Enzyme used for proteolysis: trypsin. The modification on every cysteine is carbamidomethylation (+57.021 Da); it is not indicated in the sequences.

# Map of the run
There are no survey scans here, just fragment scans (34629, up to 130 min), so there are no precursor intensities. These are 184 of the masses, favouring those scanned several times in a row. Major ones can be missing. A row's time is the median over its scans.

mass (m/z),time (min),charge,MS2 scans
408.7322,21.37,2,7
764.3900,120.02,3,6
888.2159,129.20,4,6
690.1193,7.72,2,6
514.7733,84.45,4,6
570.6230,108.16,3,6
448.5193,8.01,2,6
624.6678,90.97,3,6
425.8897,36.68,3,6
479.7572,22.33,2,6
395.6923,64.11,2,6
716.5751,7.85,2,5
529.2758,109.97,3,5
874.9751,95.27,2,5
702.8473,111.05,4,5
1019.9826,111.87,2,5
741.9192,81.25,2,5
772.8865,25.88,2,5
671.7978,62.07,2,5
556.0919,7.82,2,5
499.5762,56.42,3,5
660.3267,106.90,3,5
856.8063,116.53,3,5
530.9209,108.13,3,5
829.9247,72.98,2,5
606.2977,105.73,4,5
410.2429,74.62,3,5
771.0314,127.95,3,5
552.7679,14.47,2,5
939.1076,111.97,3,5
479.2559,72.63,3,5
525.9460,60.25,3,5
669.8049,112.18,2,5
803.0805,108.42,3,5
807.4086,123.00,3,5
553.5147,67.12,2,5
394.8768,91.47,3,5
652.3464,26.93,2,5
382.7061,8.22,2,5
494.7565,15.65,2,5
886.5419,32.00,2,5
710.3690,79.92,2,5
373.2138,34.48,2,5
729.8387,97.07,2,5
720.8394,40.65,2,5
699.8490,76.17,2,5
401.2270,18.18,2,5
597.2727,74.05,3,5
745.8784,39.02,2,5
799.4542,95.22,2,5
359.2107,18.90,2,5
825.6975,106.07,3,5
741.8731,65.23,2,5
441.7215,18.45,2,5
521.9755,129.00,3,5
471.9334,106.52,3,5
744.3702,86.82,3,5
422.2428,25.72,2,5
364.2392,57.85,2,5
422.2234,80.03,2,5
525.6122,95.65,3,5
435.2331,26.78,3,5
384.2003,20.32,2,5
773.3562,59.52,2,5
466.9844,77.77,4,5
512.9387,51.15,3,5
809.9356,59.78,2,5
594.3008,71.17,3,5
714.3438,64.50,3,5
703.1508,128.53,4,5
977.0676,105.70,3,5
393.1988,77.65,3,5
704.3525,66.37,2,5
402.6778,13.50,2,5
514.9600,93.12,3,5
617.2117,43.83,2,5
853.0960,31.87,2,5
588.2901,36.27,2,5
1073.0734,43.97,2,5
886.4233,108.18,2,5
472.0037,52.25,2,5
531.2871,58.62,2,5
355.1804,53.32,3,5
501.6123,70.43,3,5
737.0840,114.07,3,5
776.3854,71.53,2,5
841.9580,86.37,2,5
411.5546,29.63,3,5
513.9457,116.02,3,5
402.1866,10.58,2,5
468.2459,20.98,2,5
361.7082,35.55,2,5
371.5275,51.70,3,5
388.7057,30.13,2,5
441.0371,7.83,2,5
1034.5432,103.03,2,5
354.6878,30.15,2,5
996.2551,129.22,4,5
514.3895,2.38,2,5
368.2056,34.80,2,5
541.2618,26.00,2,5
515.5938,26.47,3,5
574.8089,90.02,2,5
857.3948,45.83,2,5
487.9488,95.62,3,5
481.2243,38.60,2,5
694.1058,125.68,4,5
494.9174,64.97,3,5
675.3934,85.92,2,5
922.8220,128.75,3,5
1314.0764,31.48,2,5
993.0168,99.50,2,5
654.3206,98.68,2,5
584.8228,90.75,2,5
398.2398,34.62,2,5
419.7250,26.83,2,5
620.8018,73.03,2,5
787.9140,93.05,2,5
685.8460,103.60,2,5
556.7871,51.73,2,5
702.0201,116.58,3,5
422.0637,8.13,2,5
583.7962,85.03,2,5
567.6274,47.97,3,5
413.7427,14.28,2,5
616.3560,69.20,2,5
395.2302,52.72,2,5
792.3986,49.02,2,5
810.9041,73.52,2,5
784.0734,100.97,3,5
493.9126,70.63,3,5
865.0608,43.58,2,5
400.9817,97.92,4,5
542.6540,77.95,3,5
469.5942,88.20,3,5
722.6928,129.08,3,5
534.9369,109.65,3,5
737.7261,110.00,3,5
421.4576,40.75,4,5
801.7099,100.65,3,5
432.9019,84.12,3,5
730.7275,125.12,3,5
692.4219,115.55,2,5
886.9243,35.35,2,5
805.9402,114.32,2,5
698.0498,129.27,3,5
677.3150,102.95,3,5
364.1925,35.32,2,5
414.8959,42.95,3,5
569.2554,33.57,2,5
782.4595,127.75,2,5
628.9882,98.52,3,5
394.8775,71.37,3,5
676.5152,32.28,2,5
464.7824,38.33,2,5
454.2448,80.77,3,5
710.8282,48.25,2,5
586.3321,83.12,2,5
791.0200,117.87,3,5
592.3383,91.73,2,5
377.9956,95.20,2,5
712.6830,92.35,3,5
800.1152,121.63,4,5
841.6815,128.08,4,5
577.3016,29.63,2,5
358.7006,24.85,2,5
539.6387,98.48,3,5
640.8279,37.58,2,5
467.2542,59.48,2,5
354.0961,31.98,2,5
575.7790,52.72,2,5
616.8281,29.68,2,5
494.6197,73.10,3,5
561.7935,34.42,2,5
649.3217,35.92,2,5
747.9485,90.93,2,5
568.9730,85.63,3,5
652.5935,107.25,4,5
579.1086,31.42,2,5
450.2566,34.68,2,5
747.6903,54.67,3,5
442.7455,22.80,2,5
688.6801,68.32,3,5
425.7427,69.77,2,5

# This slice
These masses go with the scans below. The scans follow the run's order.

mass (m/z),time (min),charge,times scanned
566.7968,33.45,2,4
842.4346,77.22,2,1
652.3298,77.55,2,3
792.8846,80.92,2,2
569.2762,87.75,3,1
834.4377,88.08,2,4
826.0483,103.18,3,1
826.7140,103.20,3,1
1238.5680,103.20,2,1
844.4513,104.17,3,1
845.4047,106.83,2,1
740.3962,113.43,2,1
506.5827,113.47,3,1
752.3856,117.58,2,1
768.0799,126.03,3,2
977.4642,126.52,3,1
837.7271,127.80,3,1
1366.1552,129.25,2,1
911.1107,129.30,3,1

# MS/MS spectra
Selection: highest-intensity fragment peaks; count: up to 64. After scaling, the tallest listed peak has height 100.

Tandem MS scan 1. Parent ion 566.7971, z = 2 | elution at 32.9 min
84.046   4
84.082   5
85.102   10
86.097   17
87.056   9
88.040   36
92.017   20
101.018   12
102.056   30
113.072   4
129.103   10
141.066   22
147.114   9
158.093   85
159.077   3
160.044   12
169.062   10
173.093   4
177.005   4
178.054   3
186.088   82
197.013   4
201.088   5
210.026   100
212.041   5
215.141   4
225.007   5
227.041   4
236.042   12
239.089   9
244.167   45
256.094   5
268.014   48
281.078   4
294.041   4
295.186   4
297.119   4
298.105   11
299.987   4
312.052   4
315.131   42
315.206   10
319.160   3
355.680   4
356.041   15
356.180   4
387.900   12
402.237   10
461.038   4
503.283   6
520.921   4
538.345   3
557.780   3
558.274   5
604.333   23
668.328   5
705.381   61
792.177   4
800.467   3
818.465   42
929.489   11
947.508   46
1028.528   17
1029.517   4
Peak annotations:
147.114,y1
244.167,y2
315.206,y3
402.237,y4
503.283,y5
604.333,y6
705.381,y7
818.465,y8
947.508,y9
186.088,b2
315.131,b3
129.103,y1-H2O
169.062,b2-NH3
297.119,b3-H2O
298.105,b3-NH3
87.056,a1
158.093,a2
141.066,int. SA-H2O
159.077,int. SA
173.093,int. AE-CO
201.088,int. AE
215.141,int. LT
84.046,E-H2O immonium
84.082,K-NH3 immonium
86.097,L/I immonium
102.056,E immonium
Putative peptide: NAELTTTSAPK
How sure: very strong

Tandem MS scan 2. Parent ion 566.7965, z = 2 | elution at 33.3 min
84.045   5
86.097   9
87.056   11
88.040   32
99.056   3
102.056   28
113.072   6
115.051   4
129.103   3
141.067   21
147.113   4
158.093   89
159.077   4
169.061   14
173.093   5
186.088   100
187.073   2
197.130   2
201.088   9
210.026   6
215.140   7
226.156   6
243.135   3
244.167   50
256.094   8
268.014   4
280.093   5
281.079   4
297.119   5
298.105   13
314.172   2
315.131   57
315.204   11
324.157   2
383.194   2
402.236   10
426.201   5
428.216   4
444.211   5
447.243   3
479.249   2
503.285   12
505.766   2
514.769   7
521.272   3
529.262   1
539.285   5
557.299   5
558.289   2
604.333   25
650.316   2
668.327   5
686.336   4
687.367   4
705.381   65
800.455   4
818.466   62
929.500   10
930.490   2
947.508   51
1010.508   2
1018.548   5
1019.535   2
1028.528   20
The same precursor as scan 1 and at about the same time. The peaks in common include that scan's y2, y3, y4, y5, y6, y7, y8 and y9.
Peak annotations:
147.113,y1
244.167,y2
315.204,y3
402.236,y4
503.285,y5
604.333,y6
705.381,y7
818.466,y8
947.508,y9
1018.548,y10
186.088,b2
315.131,b3
428.216,b4
529.262,b5
129.103,y1-H2O
226.156,y2-H2O
687.367,y7-H2O
800.455,y8-H2O
929.500,y9-H2O
930.490,y9-NH3
169.061,b2-NH3
297.119,b3-H2O
298.105,b3-NH3
87.056,a1
158.093,a2
558.289,prec-NH3++
141.067,int. SA-H2O
159.077,int. SA
173.093,int. AE-CO
197.130,int. LT-H2O
201.088,int. AE
215.140,int. LT
243.135,int. EL
314.172,int. AEL
84.045,E-H2O immonium
86.097,L/I immonium
102.056,E immonium
Putative peptide: NAELTTTSAPK
How sure: very strong

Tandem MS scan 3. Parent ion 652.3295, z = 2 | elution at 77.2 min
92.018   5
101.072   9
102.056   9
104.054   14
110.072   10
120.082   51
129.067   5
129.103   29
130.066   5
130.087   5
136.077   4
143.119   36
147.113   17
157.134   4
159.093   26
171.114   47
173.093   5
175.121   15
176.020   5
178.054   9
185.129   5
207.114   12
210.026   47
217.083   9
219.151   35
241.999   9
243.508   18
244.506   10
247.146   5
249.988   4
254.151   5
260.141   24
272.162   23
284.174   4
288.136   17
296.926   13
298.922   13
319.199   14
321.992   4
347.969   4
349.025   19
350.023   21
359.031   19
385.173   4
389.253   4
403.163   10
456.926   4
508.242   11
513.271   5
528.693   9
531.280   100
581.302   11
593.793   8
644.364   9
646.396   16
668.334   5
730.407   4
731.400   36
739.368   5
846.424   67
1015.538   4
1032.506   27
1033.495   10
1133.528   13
Peak annotations:
147.113,y1
319.199,y3
531.280,y5
644.364,y6
731.400,y7
846.424,y8
1032.506,y9
171.114,b2
272.162,b3
129.103,y1-H2O
130.087,y1-NH3
513.271,y5-H2O
508.242,y9-NH3++
593.793,y11-H2O++
254.151,b3-H2O
143.119,a2
173.093,int. AT
217.083,int. DT
260.141,int. TW-CO
288.136,int. TW
385.173,int. PDTA
403.163,int. TWD
159.093,W immonium
Putative peptide: VATWDSIPDTAK
How sure: very strong

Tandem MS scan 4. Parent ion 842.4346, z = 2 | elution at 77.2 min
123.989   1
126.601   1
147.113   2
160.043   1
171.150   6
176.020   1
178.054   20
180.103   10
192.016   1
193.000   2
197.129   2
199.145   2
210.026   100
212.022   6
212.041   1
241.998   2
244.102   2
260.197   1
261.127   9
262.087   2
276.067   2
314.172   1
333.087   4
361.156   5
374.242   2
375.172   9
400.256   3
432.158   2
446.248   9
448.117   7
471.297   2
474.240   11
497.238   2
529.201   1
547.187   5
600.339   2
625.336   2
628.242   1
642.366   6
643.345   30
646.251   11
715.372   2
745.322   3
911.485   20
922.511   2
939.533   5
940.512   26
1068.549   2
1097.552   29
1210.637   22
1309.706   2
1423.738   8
Peak annotations:
147.113,y1
400.256,y4
471.297,y5
600.339,y6
715.372,y7
911.485,y9
1097.552,y11
1210.637,y12
1309.706,y13
1423.738,y14
261.127,b2
375.172,b3
474.240,b4
197.129,b2-CH4SO
446.248,a4
361.156,int. M[Oxidation]NV
Putative peptide: IM[Oxidation]NVIGEPVDEAGPVK
How sure: very strong

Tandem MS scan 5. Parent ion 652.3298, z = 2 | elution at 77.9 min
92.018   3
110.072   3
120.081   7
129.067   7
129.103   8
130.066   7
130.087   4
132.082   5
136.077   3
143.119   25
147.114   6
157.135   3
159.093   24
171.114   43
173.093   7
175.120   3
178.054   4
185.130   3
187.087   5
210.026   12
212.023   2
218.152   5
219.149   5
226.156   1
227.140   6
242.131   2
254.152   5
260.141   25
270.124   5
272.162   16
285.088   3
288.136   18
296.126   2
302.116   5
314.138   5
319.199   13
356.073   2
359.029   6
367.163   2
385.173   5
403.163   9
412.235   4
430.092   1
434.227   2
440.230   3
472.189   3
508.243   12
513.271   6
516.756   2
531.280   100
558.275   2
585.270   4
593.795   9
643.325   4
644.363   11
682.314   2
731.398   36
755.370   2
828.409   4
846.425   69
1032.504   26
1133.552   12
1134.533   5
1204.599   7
Same precursor as scan 3. The peaks in common include scan 3's b3, y1, y3, y5, y6, y7, y8 and y9.
Peak annotations:
147.114,y1
218.152,y2
319.199,y3
434.227,y4
531.280,y5
644.363,y6
731.398,y7
846.425,y8
1032.504,y9
516.756,y9++
1133.552,y10
1204.599,y11
171.114,b2
272.162,b3
129.103,y1-H2O
130.087,y1-NH3
513.271,y5-H2O
828.409,y8-H2O
508.243,y9-NH3++
558.275,y10-H2O++
593.795,y11-H2O++
254.152,b3-H2O
440.230,b4-H2O
755.370,b7-H2O
143.119,a2
643.325,prec-H2O++
173.093,int. AT
260.141,int. TW-CO
270.124,int. TW-H2O
288.136,int. TW
296.126,int. PDT-H2O
302.116,int. WD
314.138,int. PDT
385.173,int. PDTA
403.163,int. TWD
159.093,W immonium
Putative peptide: VATWDSIPDTAK
How sure: very strong

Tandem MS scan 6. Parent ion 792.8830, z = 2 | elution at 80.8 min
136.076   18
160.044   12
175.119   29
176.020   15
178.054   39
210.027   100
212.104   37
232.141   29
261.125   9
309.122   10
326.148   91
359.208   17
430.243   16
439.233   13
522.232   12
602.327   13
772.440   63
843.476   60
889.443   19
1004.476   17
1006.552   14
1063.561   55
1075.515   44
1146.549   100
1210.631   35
Peak annotations:
175.119,y1
359.208,y3
430.243,y4
602.327,y6
772.440,y8
843.476,y9
1006.552,y10
1063.561,y11
1210.631,y12
522.232,b5
136.076,Y immonium
Putative peptide: GTSEFGYAGLTAAPSR
How sure: very strong

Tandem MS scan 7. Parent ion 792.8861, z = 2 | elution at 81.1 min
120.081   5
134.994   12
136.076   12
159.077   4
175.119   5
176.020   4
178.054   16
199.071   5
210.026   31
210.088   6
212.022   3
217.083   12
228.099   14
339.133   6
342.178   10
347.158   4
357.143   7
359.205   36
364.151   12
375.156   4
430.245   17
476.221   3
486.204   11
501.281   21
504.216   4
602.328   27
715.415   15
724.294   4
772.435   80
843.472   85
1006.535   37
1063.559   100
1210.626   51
Same precursor as scan 6 and at about the same time. Shared peaks include scan 6's y3, y4, y6, y8, y9, y10, y11 and y12.
Peak annotations:
175.119,y1
359.205,y3
430.245,y4
501.281,y5
602.328,y6
715.415,y7
772.435,y8
843.472,y9
1006.535,y10
1063.559,y11
1210.626,y12
159.077,b2
375.156,b4
342.178,y3-NH3
228.099,b3-H2O
357.143,b4-H2O
504.216,b5-H2O
724.294,b7-H2O
347.158,a4
199.071,int. SE-H2O
217.083,int. SE
364.151,int. SEF
120.081,F immonium
136.076,Y immonium
Putative peptide: GTSEFGYAGLTAAPSR
How sure: very strong

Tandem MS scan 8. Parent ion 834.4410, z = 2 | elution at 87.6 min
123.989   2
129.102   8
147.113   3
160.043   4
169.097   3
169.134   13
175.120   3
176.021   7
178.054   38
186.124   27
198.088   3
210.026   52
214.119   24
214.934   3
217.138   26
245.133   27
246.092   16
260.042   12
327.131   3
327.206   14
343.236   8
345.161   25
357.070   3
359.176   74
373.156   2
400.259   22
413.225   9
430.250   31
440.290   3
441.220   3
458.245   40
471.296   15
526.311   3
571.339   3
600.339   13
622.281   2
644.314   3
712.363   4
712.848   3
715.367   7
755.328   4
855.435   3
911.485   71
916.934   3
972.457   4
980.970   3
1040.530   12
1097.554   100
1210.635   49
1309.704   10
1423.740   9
Relative to scan 4, the neutral mass is about 15.99 Da lighter. Shared peaks include scan 4's y5, y6, y7, y9, y11, y12, y13 and y14. Moved by the same mass: that scan's b2 to 245.133, b3 to 359.176, b4 to 458.245.
Peak annotations:
147.113,y1
343.236,y3
400.259,y4
471.296,y5
600.339,y6
715.367,y7
911.485,y9
1040.530,y10
1097.554,y11
1210.635,y12
1309.704,y13
1423.740,y14
245.133,b2
359.176,b3
458.245,b4
129.102,y1-H2O
441.220,b4-NH3
217.138,a2
430.250,a4
186.124,int. NV-CO
214.119,int. NV
246.092,int. MN
327.206,int. NVI
345.161,int. MNV
Putative peptide: IMNVIGEPVDEAGPVK
How sure: very strong

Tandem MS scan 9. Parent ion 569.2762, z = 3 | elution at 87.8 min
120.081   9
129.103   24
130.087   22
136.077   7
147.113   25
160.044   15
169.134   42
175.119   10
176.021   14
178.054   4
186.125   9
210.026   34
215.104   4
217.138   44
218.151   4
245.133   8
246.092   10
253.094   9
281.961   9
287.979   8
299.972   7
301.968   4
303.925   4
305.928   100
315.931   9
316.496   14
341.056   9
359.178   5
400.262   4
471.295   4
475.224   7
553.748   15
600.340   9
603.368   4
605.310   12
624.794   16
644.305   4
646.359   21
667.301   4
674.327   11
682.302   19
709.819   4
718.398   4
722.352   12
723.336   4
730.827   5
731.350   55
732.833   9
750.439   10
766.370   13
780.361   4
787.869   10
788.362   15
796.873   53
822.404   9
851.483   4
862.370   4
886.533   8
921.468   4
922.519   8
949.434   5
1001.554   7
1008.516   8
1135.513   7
Against scan 8, the neutral mass is about 37.94 Da heavier. The peaks in common include that scan's b2, b3, y1, y4, y5 and y6. Moved by the same mass: that scan's y9 to 949.434, y11 to 1135.513.
Peak annotations:
147.113,y1
400.262,y4
471.295,y5
600.340,y6
949.434,y9
475.224,y9++
1135.513,y11
624.794,y12++
674.327,y13++
731.350,y14++
796.873,y15++
245.133,b2
359.178,b3
129.103,y1-H2O
130.087,y1-NH3
722.352,y14-H2O++
787.869,y15-H2O++
788.362,y15-NH3++
217.138,a2
Putative peptide: IMNVIGEPVDEAGPVK and a calcium ion in place of two protons (+37.947 Da), position not fixed by the fragments
How sure: strong

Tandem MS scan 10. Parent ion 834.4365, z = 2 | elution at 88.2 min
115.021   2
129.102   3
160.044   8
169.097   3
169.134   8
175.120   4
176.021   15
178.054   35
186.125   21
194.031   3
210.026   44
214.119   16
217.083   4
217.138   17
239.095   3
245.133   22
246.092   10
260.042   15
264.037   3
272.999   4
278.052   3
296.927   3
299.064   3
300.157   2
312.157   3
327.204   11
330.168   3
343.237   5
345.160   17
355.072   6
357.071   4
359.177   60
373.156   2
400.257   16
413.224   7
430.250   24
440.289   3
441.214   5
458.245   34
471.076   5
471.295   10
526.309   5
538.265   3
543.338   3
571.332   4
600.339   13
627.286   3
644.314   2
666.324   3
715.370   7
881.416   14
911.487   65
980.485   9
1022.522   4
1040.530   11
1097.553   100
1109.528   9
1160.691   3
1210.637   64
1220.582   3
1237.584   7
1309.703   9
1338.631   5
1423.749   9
Same precursor as scan 8. Recurring here: that scan's y6, y7, y9, y10, y11, y12, y13 and y14.
Peak annotations:
343.237,y3
400.257,y4
471.295,y5
600.339,y6
715.370,y7
911.487,y9
1040.530,y10
1097.553,y11
1210.637,y12
1309.703,y13
1423.749,y14
245.133,b2
359.177,b3
458.245,b4
571.332,b5
129.102,y1-H2O
1022.522,y10-H2O
441.214,b4-NH3
217.138,a2
430.250,a4
543.338,a5
186.125,int. NV-CO
214.119,int. NV
246.092,int. MN
300.157,int. IGE
312.157,int. PVD
327.204,int. NVI
345.160,int. MNV
Putative peptide: IMNVIGEPVDEAGPVK
How sure: very strong
Probable second peptide in the scan: TDLTQEVSQQTFDR (2+, m/z 834.40): y1 175.120, b2 217.083, b3 330.168, y4 538.265, y5 666.324, y7 881.416, y8 980.485, y9 1109.528, y10 1237.584, y11 1338.631

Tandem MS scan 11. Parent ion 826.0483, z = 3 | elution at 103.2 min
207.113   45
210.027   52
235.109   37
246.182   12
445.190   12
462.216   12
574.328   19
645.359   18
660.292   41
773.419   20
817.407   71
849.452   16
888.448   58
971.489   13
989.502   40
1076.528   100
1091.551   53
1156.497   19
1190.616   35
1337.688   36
Peak annotations:
246.182,y2
574.328,y6
645.359,y7
773.419,y9
888.448,y10
989.502,y11
1076.528,y12
235.109,b2
1156.497,b12
971.489,y11-H2O
207.113,a2
Putative peptide: AYADGATFSGTNMLSTN[Deamidated]GAAAAADVK
How sure: strong

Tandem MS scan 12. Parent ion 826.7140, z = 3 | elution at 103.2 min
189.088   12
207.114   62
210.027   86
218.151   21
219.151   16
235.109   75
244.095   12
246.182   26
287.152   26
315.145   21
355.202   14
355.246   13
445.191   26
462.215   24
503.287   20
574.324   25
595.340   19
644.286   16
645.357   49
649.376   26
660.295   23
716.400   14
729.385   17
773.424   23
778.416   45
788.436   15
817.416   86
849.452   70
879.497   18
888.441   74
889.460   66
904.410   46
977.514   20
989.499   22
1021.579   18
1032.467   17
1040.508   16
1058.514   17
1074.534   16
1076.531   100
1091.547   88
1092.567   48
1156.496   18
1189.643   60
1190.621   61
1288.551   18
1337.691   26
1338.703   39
Peak annotations:
246.182,y2
503.287,y5
574.324,y6
645.357,y7
716.400,y8
773.424,y9
888.441,y10
989.499,y11
1076.531,y12
235.109,b2
1156.496,b12
1058.514,y12-H2O
207.114,a2
244.095,int. ADG
Putative peptide: AYADGATFSGTNMLSTN[Deamidated]GAAAAADVK via the M+2 peak
How sure: strong

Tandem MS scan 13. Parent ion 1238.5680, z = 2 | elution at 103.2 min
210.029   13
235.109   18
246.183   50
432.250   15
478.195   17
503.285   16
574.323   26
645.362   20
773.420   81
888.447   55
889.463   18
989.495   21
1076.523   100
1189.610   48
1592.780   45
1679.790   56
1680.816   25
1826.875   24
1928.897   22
Same neutral mass as scan 11, at another charge and at about the same time. Recurring here: that scan's b2, y2, y6, y7, y9, y10, y11 and y12.
Peak annotations:
246.183,y2
432.250,y4
503.285,y5
574.323,y6
645.362,y7
773.420,y9
888.447,y10
989.495,y11
1076.523,y12
1189.610,y13
1592.780,y17
1679.790,y18
1826.875,y19
235.109,b2
478.195,b5
Putative peptide: AYADGATFSGTNMLSTN[Deamidated]GAAAAADVK
How sure: very strong

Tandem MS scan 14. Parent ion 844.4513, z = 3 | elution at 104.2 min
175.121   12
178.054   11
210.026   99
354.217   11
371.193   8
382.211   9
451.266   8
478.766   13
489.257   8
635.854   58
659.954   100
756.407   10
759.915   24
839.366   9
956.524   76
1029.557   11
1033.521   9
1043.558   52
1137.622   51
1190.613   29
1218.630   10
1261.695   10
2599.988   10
Peak annotations:
175.121,y1
956.524,y10
478.766,y10++
1043.558,y11
451.266,b4
635.854,b13++
Putative peptide: TVIHPAQIGPANAAFSPSAAALAEAR
How sure: weak

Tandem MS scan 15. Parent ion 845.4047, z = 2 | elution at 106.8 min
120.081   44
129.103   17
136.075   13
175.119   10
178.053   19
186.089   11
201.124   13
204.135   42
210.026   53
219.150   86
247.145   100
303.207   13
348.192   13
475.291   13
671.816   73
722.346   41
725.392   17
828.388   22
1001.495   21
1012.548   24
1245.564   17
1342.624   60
Peak annotations:
204.135,y2
303.207,y3
475.291,y5
725.392,y7
1001.495,y9
1245.564,y11
1342.624,y12
671.816,y12++
722.346,y13++
247.145,b2
348.192,b3
129.103,y1-H2O
219.150,a2
201.124,int. VT
120.081,F immonium
136.075,Y immonium
Putative peptide: FVTPDEFESYATVGK
How sure: very strong

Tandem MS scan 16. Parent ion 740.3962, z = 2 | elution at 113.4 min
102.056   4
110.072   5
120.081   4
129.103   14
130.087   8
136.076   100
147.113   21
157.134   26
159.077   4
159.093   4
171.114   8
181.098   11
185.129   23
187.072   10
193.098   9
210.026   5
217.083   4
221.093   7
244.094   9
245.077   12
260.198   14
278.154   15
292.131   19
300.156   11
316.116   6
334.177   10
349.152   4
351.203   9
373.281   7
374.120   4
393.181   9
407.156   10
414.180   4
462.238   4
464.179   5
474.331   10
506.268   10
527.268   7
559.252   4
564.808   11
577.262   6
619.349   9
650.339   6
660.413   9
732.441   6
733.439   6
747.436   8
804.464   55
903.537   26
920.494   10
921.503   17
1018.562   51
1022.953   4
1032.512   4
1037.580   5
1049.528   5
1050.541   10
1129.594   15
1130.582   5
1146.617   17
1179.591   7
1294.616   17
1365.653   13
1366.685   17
Peak annotations:
147.113,y1
260.198,y2
373.281,y3
474.331,y4
660.413,y5
747.436,y6
804.464,y7
903.537,y8
1018.562,y9
1146.617,y10
171.114,b2
334.177,b3
462.238,b4
577.262,b5
129.103,y1-H2O
130.087,y1-NH3
1129.594,y10-NH3
564.808,y10-H2O++
559.252,b5-H2O
193.098,int. GY-CO
221.093,int. GY
244.094,int. QD
292.131,int. YQ
349.152,int. GYQ
407.156,int. YQD
464.179,int. GYQD
136.076,Y immonium
159.093,W immonium
Putative peptide: LGYQDVGSWTILK
How sure: very strong
Probable second peptide in the scan: IADEEGMLLLDMK (2+, m/z 739.37): b2 185.129, y2 278.154, b3 300.156, y3 393.181, y4 506.268, y5 619.349, y8 920.494

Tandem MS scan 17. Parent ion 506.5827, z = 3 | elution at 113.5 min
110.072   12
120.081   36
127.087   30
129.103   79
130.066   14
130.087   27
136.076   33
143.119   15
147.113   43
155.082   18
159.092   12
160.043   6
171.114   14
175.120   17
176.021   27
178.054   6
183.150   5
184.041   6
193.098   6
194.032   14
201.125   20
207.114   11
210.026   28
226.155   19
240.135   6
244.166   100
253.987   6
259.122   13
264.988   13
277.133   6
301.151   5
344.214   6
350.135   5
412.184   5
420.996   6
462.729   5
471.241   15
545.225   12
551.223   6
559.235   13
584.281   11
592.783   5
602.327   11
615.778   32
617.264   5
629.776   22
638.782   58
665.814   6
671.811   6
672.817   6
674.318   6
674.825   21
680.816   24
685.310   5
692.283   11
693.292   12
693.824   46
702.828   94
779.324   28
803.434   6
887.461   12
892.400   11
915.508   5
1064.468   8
Peak annotations:
147.113,y1
592.783,y10++
674.318,y11++
702.828,y12++
171.114,b2
129.103,y1-H2O
130.087,y1-NH3
693.824,y12-H2O++
143.119,a2
136.076,Y immonium
159.092,W immonium
Putative peptide: LGYQDVGSWTILK with a calcium ion in place of two protons (+37.947 Da) (unlocalised)
How sure: very weak

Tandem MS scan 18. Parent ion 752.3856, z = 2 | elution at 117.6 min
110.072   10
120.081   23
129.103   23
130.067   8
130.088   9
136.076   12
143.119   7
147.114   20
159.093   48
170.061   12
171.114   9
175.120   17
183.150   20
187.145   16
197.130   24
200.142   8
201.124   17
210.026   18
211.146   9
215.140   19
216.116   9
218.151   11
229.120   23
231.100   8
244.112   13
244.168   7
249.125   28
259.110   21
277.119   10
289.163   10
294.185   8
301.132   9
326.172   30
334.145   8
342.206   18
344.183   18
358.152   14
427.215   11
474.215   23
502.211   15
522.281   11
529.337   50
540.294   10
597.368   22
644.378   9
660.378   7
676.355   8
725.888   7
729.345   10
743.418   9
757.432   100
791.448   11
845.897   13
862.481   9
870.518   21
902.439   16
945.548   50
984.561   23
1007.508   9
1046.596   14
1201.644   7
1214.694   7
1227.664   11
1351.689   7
Peak annotations:
147.114,y1
218.151,y2
529.337,y5
660.378,y6
757.432,y7
870.518,y8
984.561,y9
1227.664,y11
277.119,b2
334.145,b3
129.103,y1-H2O
130.088,y1-NH3
200.142,y2-H2O
201.124,y2-NH3
259.110,b2-H2O
502.211,b4-H2O
729.345,b6-H2O
249.125,a2
183.150,int. LP-CO
187.145,int. TI-CO
197.130,int. TI-H2O
211.146,int. LP
215.140,int. TI
216.116,int. GW-CO
244.112,int. GW
301.132,int. WN
358.152,int. GWN
120.081,F immonium
159.093,W immonium
Putative peptide: EFGWNLPMPTIAK
How sure: very strong

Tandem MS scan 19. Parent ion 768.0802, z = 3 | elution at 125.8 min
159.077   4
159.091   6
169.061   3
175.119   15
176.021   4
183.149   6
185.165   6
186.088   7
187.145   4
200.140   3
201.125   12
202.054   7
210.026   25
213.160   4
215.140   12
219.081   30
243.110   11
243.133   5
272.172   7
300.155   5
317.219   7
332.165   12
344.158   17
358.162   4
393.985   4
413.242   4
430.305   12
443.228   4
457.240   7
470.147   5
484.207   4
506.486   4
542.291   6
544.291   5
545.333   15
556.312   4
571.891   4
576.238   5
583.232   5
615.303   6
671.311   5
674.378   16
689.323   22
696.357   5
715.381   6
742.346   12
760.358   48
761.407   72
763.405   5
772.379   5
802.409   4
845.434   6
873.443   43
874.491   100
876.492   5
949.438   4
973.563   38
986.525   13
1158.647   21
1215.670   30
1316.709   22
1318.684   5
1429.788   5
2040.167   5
Peak annotations:
317.219,y3
430.305,y4
545.333,y5
674.378,y6
761.407,y7
874.491,y8
973.563,y9
1158.647,y11
1215.670,y12
1316.709,y13
1429.788,y14
219.081,b2
332.165,b3
576.238,b5
689.323,b6
760.358,b7
873.443,b8
986.525,b9
671.311,b6-H2O
696.357,b7-CH4SO
742.346,b7-H2O
159.077,int. TG
185.165,int. VI-CO
186.088,int. GQ
187.145,int. LT-CO
201.125,int. IS
213.160,int. VI
215.140,int. LT
243.110,int. GGQ
243.133,int. LE
300.155,int. DIA
344.158,int. TGGQ
358.162,int. LED
413.242,int. DIAI
Putative peptide: AM[Oxidation]LEDIAILTGGQVISEDLGIK
How sure: very strong

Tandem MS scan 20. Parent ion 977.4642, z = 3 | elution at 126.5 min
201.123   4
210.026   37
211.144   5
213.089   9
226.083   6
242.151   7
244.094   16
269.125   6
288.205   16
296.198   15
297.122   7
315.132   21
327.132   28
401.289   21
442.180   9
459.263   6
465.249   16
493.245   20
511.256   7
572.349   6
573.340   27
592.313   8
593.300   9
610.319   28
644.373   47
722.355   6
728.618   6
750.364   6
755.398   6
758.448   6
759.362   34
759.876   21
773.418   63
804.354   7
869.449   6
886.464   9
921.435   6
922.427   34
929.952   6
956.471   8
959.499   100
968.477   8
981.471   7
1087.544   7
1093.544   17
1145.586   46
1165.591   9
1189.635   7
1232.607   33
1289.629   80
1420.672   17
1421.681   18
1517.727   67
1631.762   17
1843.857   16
Peak annotations:
288.205,y2
401.289,y3
573.340,y5
644.373,y6
773.418,y7
959.499,y8
1145.586,y9
1232.607,y10
1289.629,y11
1420.672,y12
1517.727,y13
759.362,y13++
1631.762,y14
1843.857,y16
922.427,y16++
244.094,b2
315.132,b3
511.256,b5
610.319,b6
886.464,b8
1087.544,b10
755.398,y7-H2O
750.364,y13-H2O++
226.083,b2-H2O
297.122,b3-H2O
493.245,b5-H2O
592.313,b6-H2O
593.300,b6-NH3
869.449,b8-NH3
956.471,b9-NH3
201.123,int. LS
213.089,int. PD
296.198,int. PVV
327.132,int. NPD
459.263,int. PVVY
572.349,int. PVVYL
1421.681,y12 13C
Putative peptide: ENAPVVYLSNPDNPMGSWWEAGDILR
How sure: very strong

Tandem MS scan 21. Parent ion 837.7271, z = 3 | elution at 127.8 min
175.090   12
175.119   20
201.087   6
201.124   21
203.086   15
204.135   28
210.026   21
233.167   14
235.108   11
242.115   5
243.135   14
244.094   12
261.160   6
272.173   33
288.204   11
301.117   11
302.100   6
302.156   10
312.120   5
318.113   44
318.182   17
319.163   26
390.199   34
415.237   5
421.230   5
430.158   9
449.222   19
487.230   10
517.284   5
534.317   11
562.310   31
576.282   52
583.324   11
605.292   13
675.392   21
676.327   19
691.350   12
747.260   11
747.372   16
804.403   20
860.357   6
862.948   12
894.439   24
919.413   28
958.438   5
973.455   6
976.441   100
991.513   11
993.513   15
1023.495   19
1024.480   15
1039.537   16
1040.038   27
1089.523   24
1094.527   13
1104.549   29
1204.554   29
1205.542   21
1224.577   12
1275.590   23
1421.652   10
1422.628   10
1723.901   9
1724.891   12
Peak annotations:
175.119,y1
605.292,y5
676.327,y6
747.372,y7
894.439,y8
1023.495,y9
1094.527,y10
1205.542,y11-H2O
1024.480,y19-NH3++
Putative peptide: QMLAEAAQEALEEAEFAATEAER via the M+3 peak
How sure: strong

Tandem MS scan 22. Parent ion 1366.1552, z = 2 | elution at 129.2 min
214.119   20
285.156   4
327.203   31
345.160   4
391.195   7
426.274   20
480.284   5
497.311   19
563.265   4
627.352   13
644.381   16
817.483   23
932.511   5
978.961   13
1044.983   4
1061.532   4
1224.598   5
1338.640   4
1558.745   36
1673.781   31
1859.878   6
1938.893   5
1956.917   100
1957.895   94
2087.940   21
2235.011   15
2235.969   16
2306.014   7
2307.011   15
Peak annotations:
391.195,y3
817.483,y7
932.511,y8
1061.532,y9
1224.598,y10
1338.640,y11
1558.745,y13
1673.781,y14
1859.878,y15
1956.917,y16
978.961,y16++
2087.940,y17
2235.011,y18
2306.014,y19
214.119,b2
327.203,b3
426.274,b4
497.311,b5
644.381,b6
1938.893,y16-H2O
480.284,b5-NH3
627.352,b6-NH3
2307.011,y19 13C
Putative peptide: NVLVAFMPWN[Deamidated]GYNYEDSILLSER
How sure: very strong

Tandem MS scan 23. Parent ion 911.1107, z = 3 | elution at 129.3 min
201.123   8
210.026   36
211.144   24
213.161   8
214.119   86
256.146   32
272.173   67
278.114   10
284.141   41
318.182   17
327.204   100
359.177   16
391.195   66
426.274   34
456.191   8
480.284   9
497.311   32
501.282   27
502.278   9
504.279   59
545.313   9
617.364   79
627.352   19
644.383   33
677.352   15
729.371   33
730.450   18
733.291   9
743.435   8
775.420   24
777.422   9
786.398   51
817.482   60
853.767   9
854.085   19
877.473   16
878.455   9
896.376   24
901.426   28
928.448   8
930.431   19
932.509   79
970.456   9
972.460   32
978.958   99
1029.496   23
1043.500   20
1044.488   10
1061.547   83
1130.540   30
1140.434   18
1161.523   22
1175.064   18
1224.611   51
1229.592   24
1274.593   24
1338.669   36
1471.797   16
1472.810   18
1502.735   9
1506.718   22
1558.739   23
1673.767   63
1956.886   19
Same neutral mass as scan 22, in a different charge state and at about the same time. Recurring here: scan 22's y8, y9, y10, y11, y13, y14, y16 and y16++.
Peak annotations:
391.195,y3
504.279,y4
617.364,y5
730.450,y6
817.482,y7
932.509,y8
1061.547,y9
1224.611,y10
1338.669,y11
1558.739,y13
1673.767,y14
930.431,y15++
1956.886,y16
978.958,y16++
1044.488,y17++
214.119,b2
327.204,b3
426.274,b4
497.311,b5
644.383,b6
775.420,b7
480.284,b5-NH3
627.352,b6-NH3
201.123,int. SI
213.161,int. VL
256.146,int. PW-CO
278.114,int. YN
284.141,int. PW
318.182,int. VAF
456.191,int. PWN[Deamidated]G
Putative peptide: NVLVAFMPWN[Deamidated]GYNYEDSILLSER
How sure: very strong

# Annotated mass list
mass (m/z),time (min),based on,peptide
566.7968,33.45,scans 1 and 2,NAELTTTSAPK
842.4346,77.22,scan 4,IM[Oxidation]NVIGEPVDEAGPVK
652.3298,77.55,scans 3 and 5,VATWDSIPDTAK
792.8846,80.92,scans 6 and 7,GTSEFGYAGLTAAPSR
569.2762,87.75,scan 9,IMNVIGEPVDEAGPVK + a calcium ion in place of two protons (+37.947 Da) (site open)
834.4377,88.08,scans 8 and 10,IMNVIGEPVDEAGPVK
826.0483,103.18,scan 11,AYADGATFSGTNMLSTN[Deamidated]GAAAAADVK
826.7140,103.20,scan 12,AYADGATFSGTNMLSTN[Deamidated]GAAAAADVK via the M+2 peak
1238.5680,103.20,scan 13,AYADGATFSGTNMLSTN[Deamidated]GAAAAADVK
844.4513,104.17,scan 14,TVIHPAQIGPANAAFSPSAAALAEAR (uncertain)
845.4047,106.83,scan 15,FVTPDEFESYATVGK
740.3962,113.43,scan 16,LGYQDVGSWTILK
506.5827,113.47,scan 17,"LGYQDVGSWTILK, carrying a calcium ion in place of two protons (+37.947 Da) at an undetermined site (only a guess)"
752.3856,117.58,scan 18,EFGWNLPMPTIAK
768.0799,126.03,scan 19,AM[Oxidation]LEDIAILTGGQVISEDLGIK
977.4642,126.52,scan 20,ENAPVVYLSNPDNPMGSWWEAGDILR
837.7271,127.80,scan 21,QMLAEAAQEALEEAEFAATEAER via the M+3 peak
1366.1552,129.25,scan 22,NVLVAFMPWN[Deamidated]GYNYEDSILLSER
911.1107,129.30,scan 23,NVLVAFMPWN[Deamidated]GYNYEDSILLSER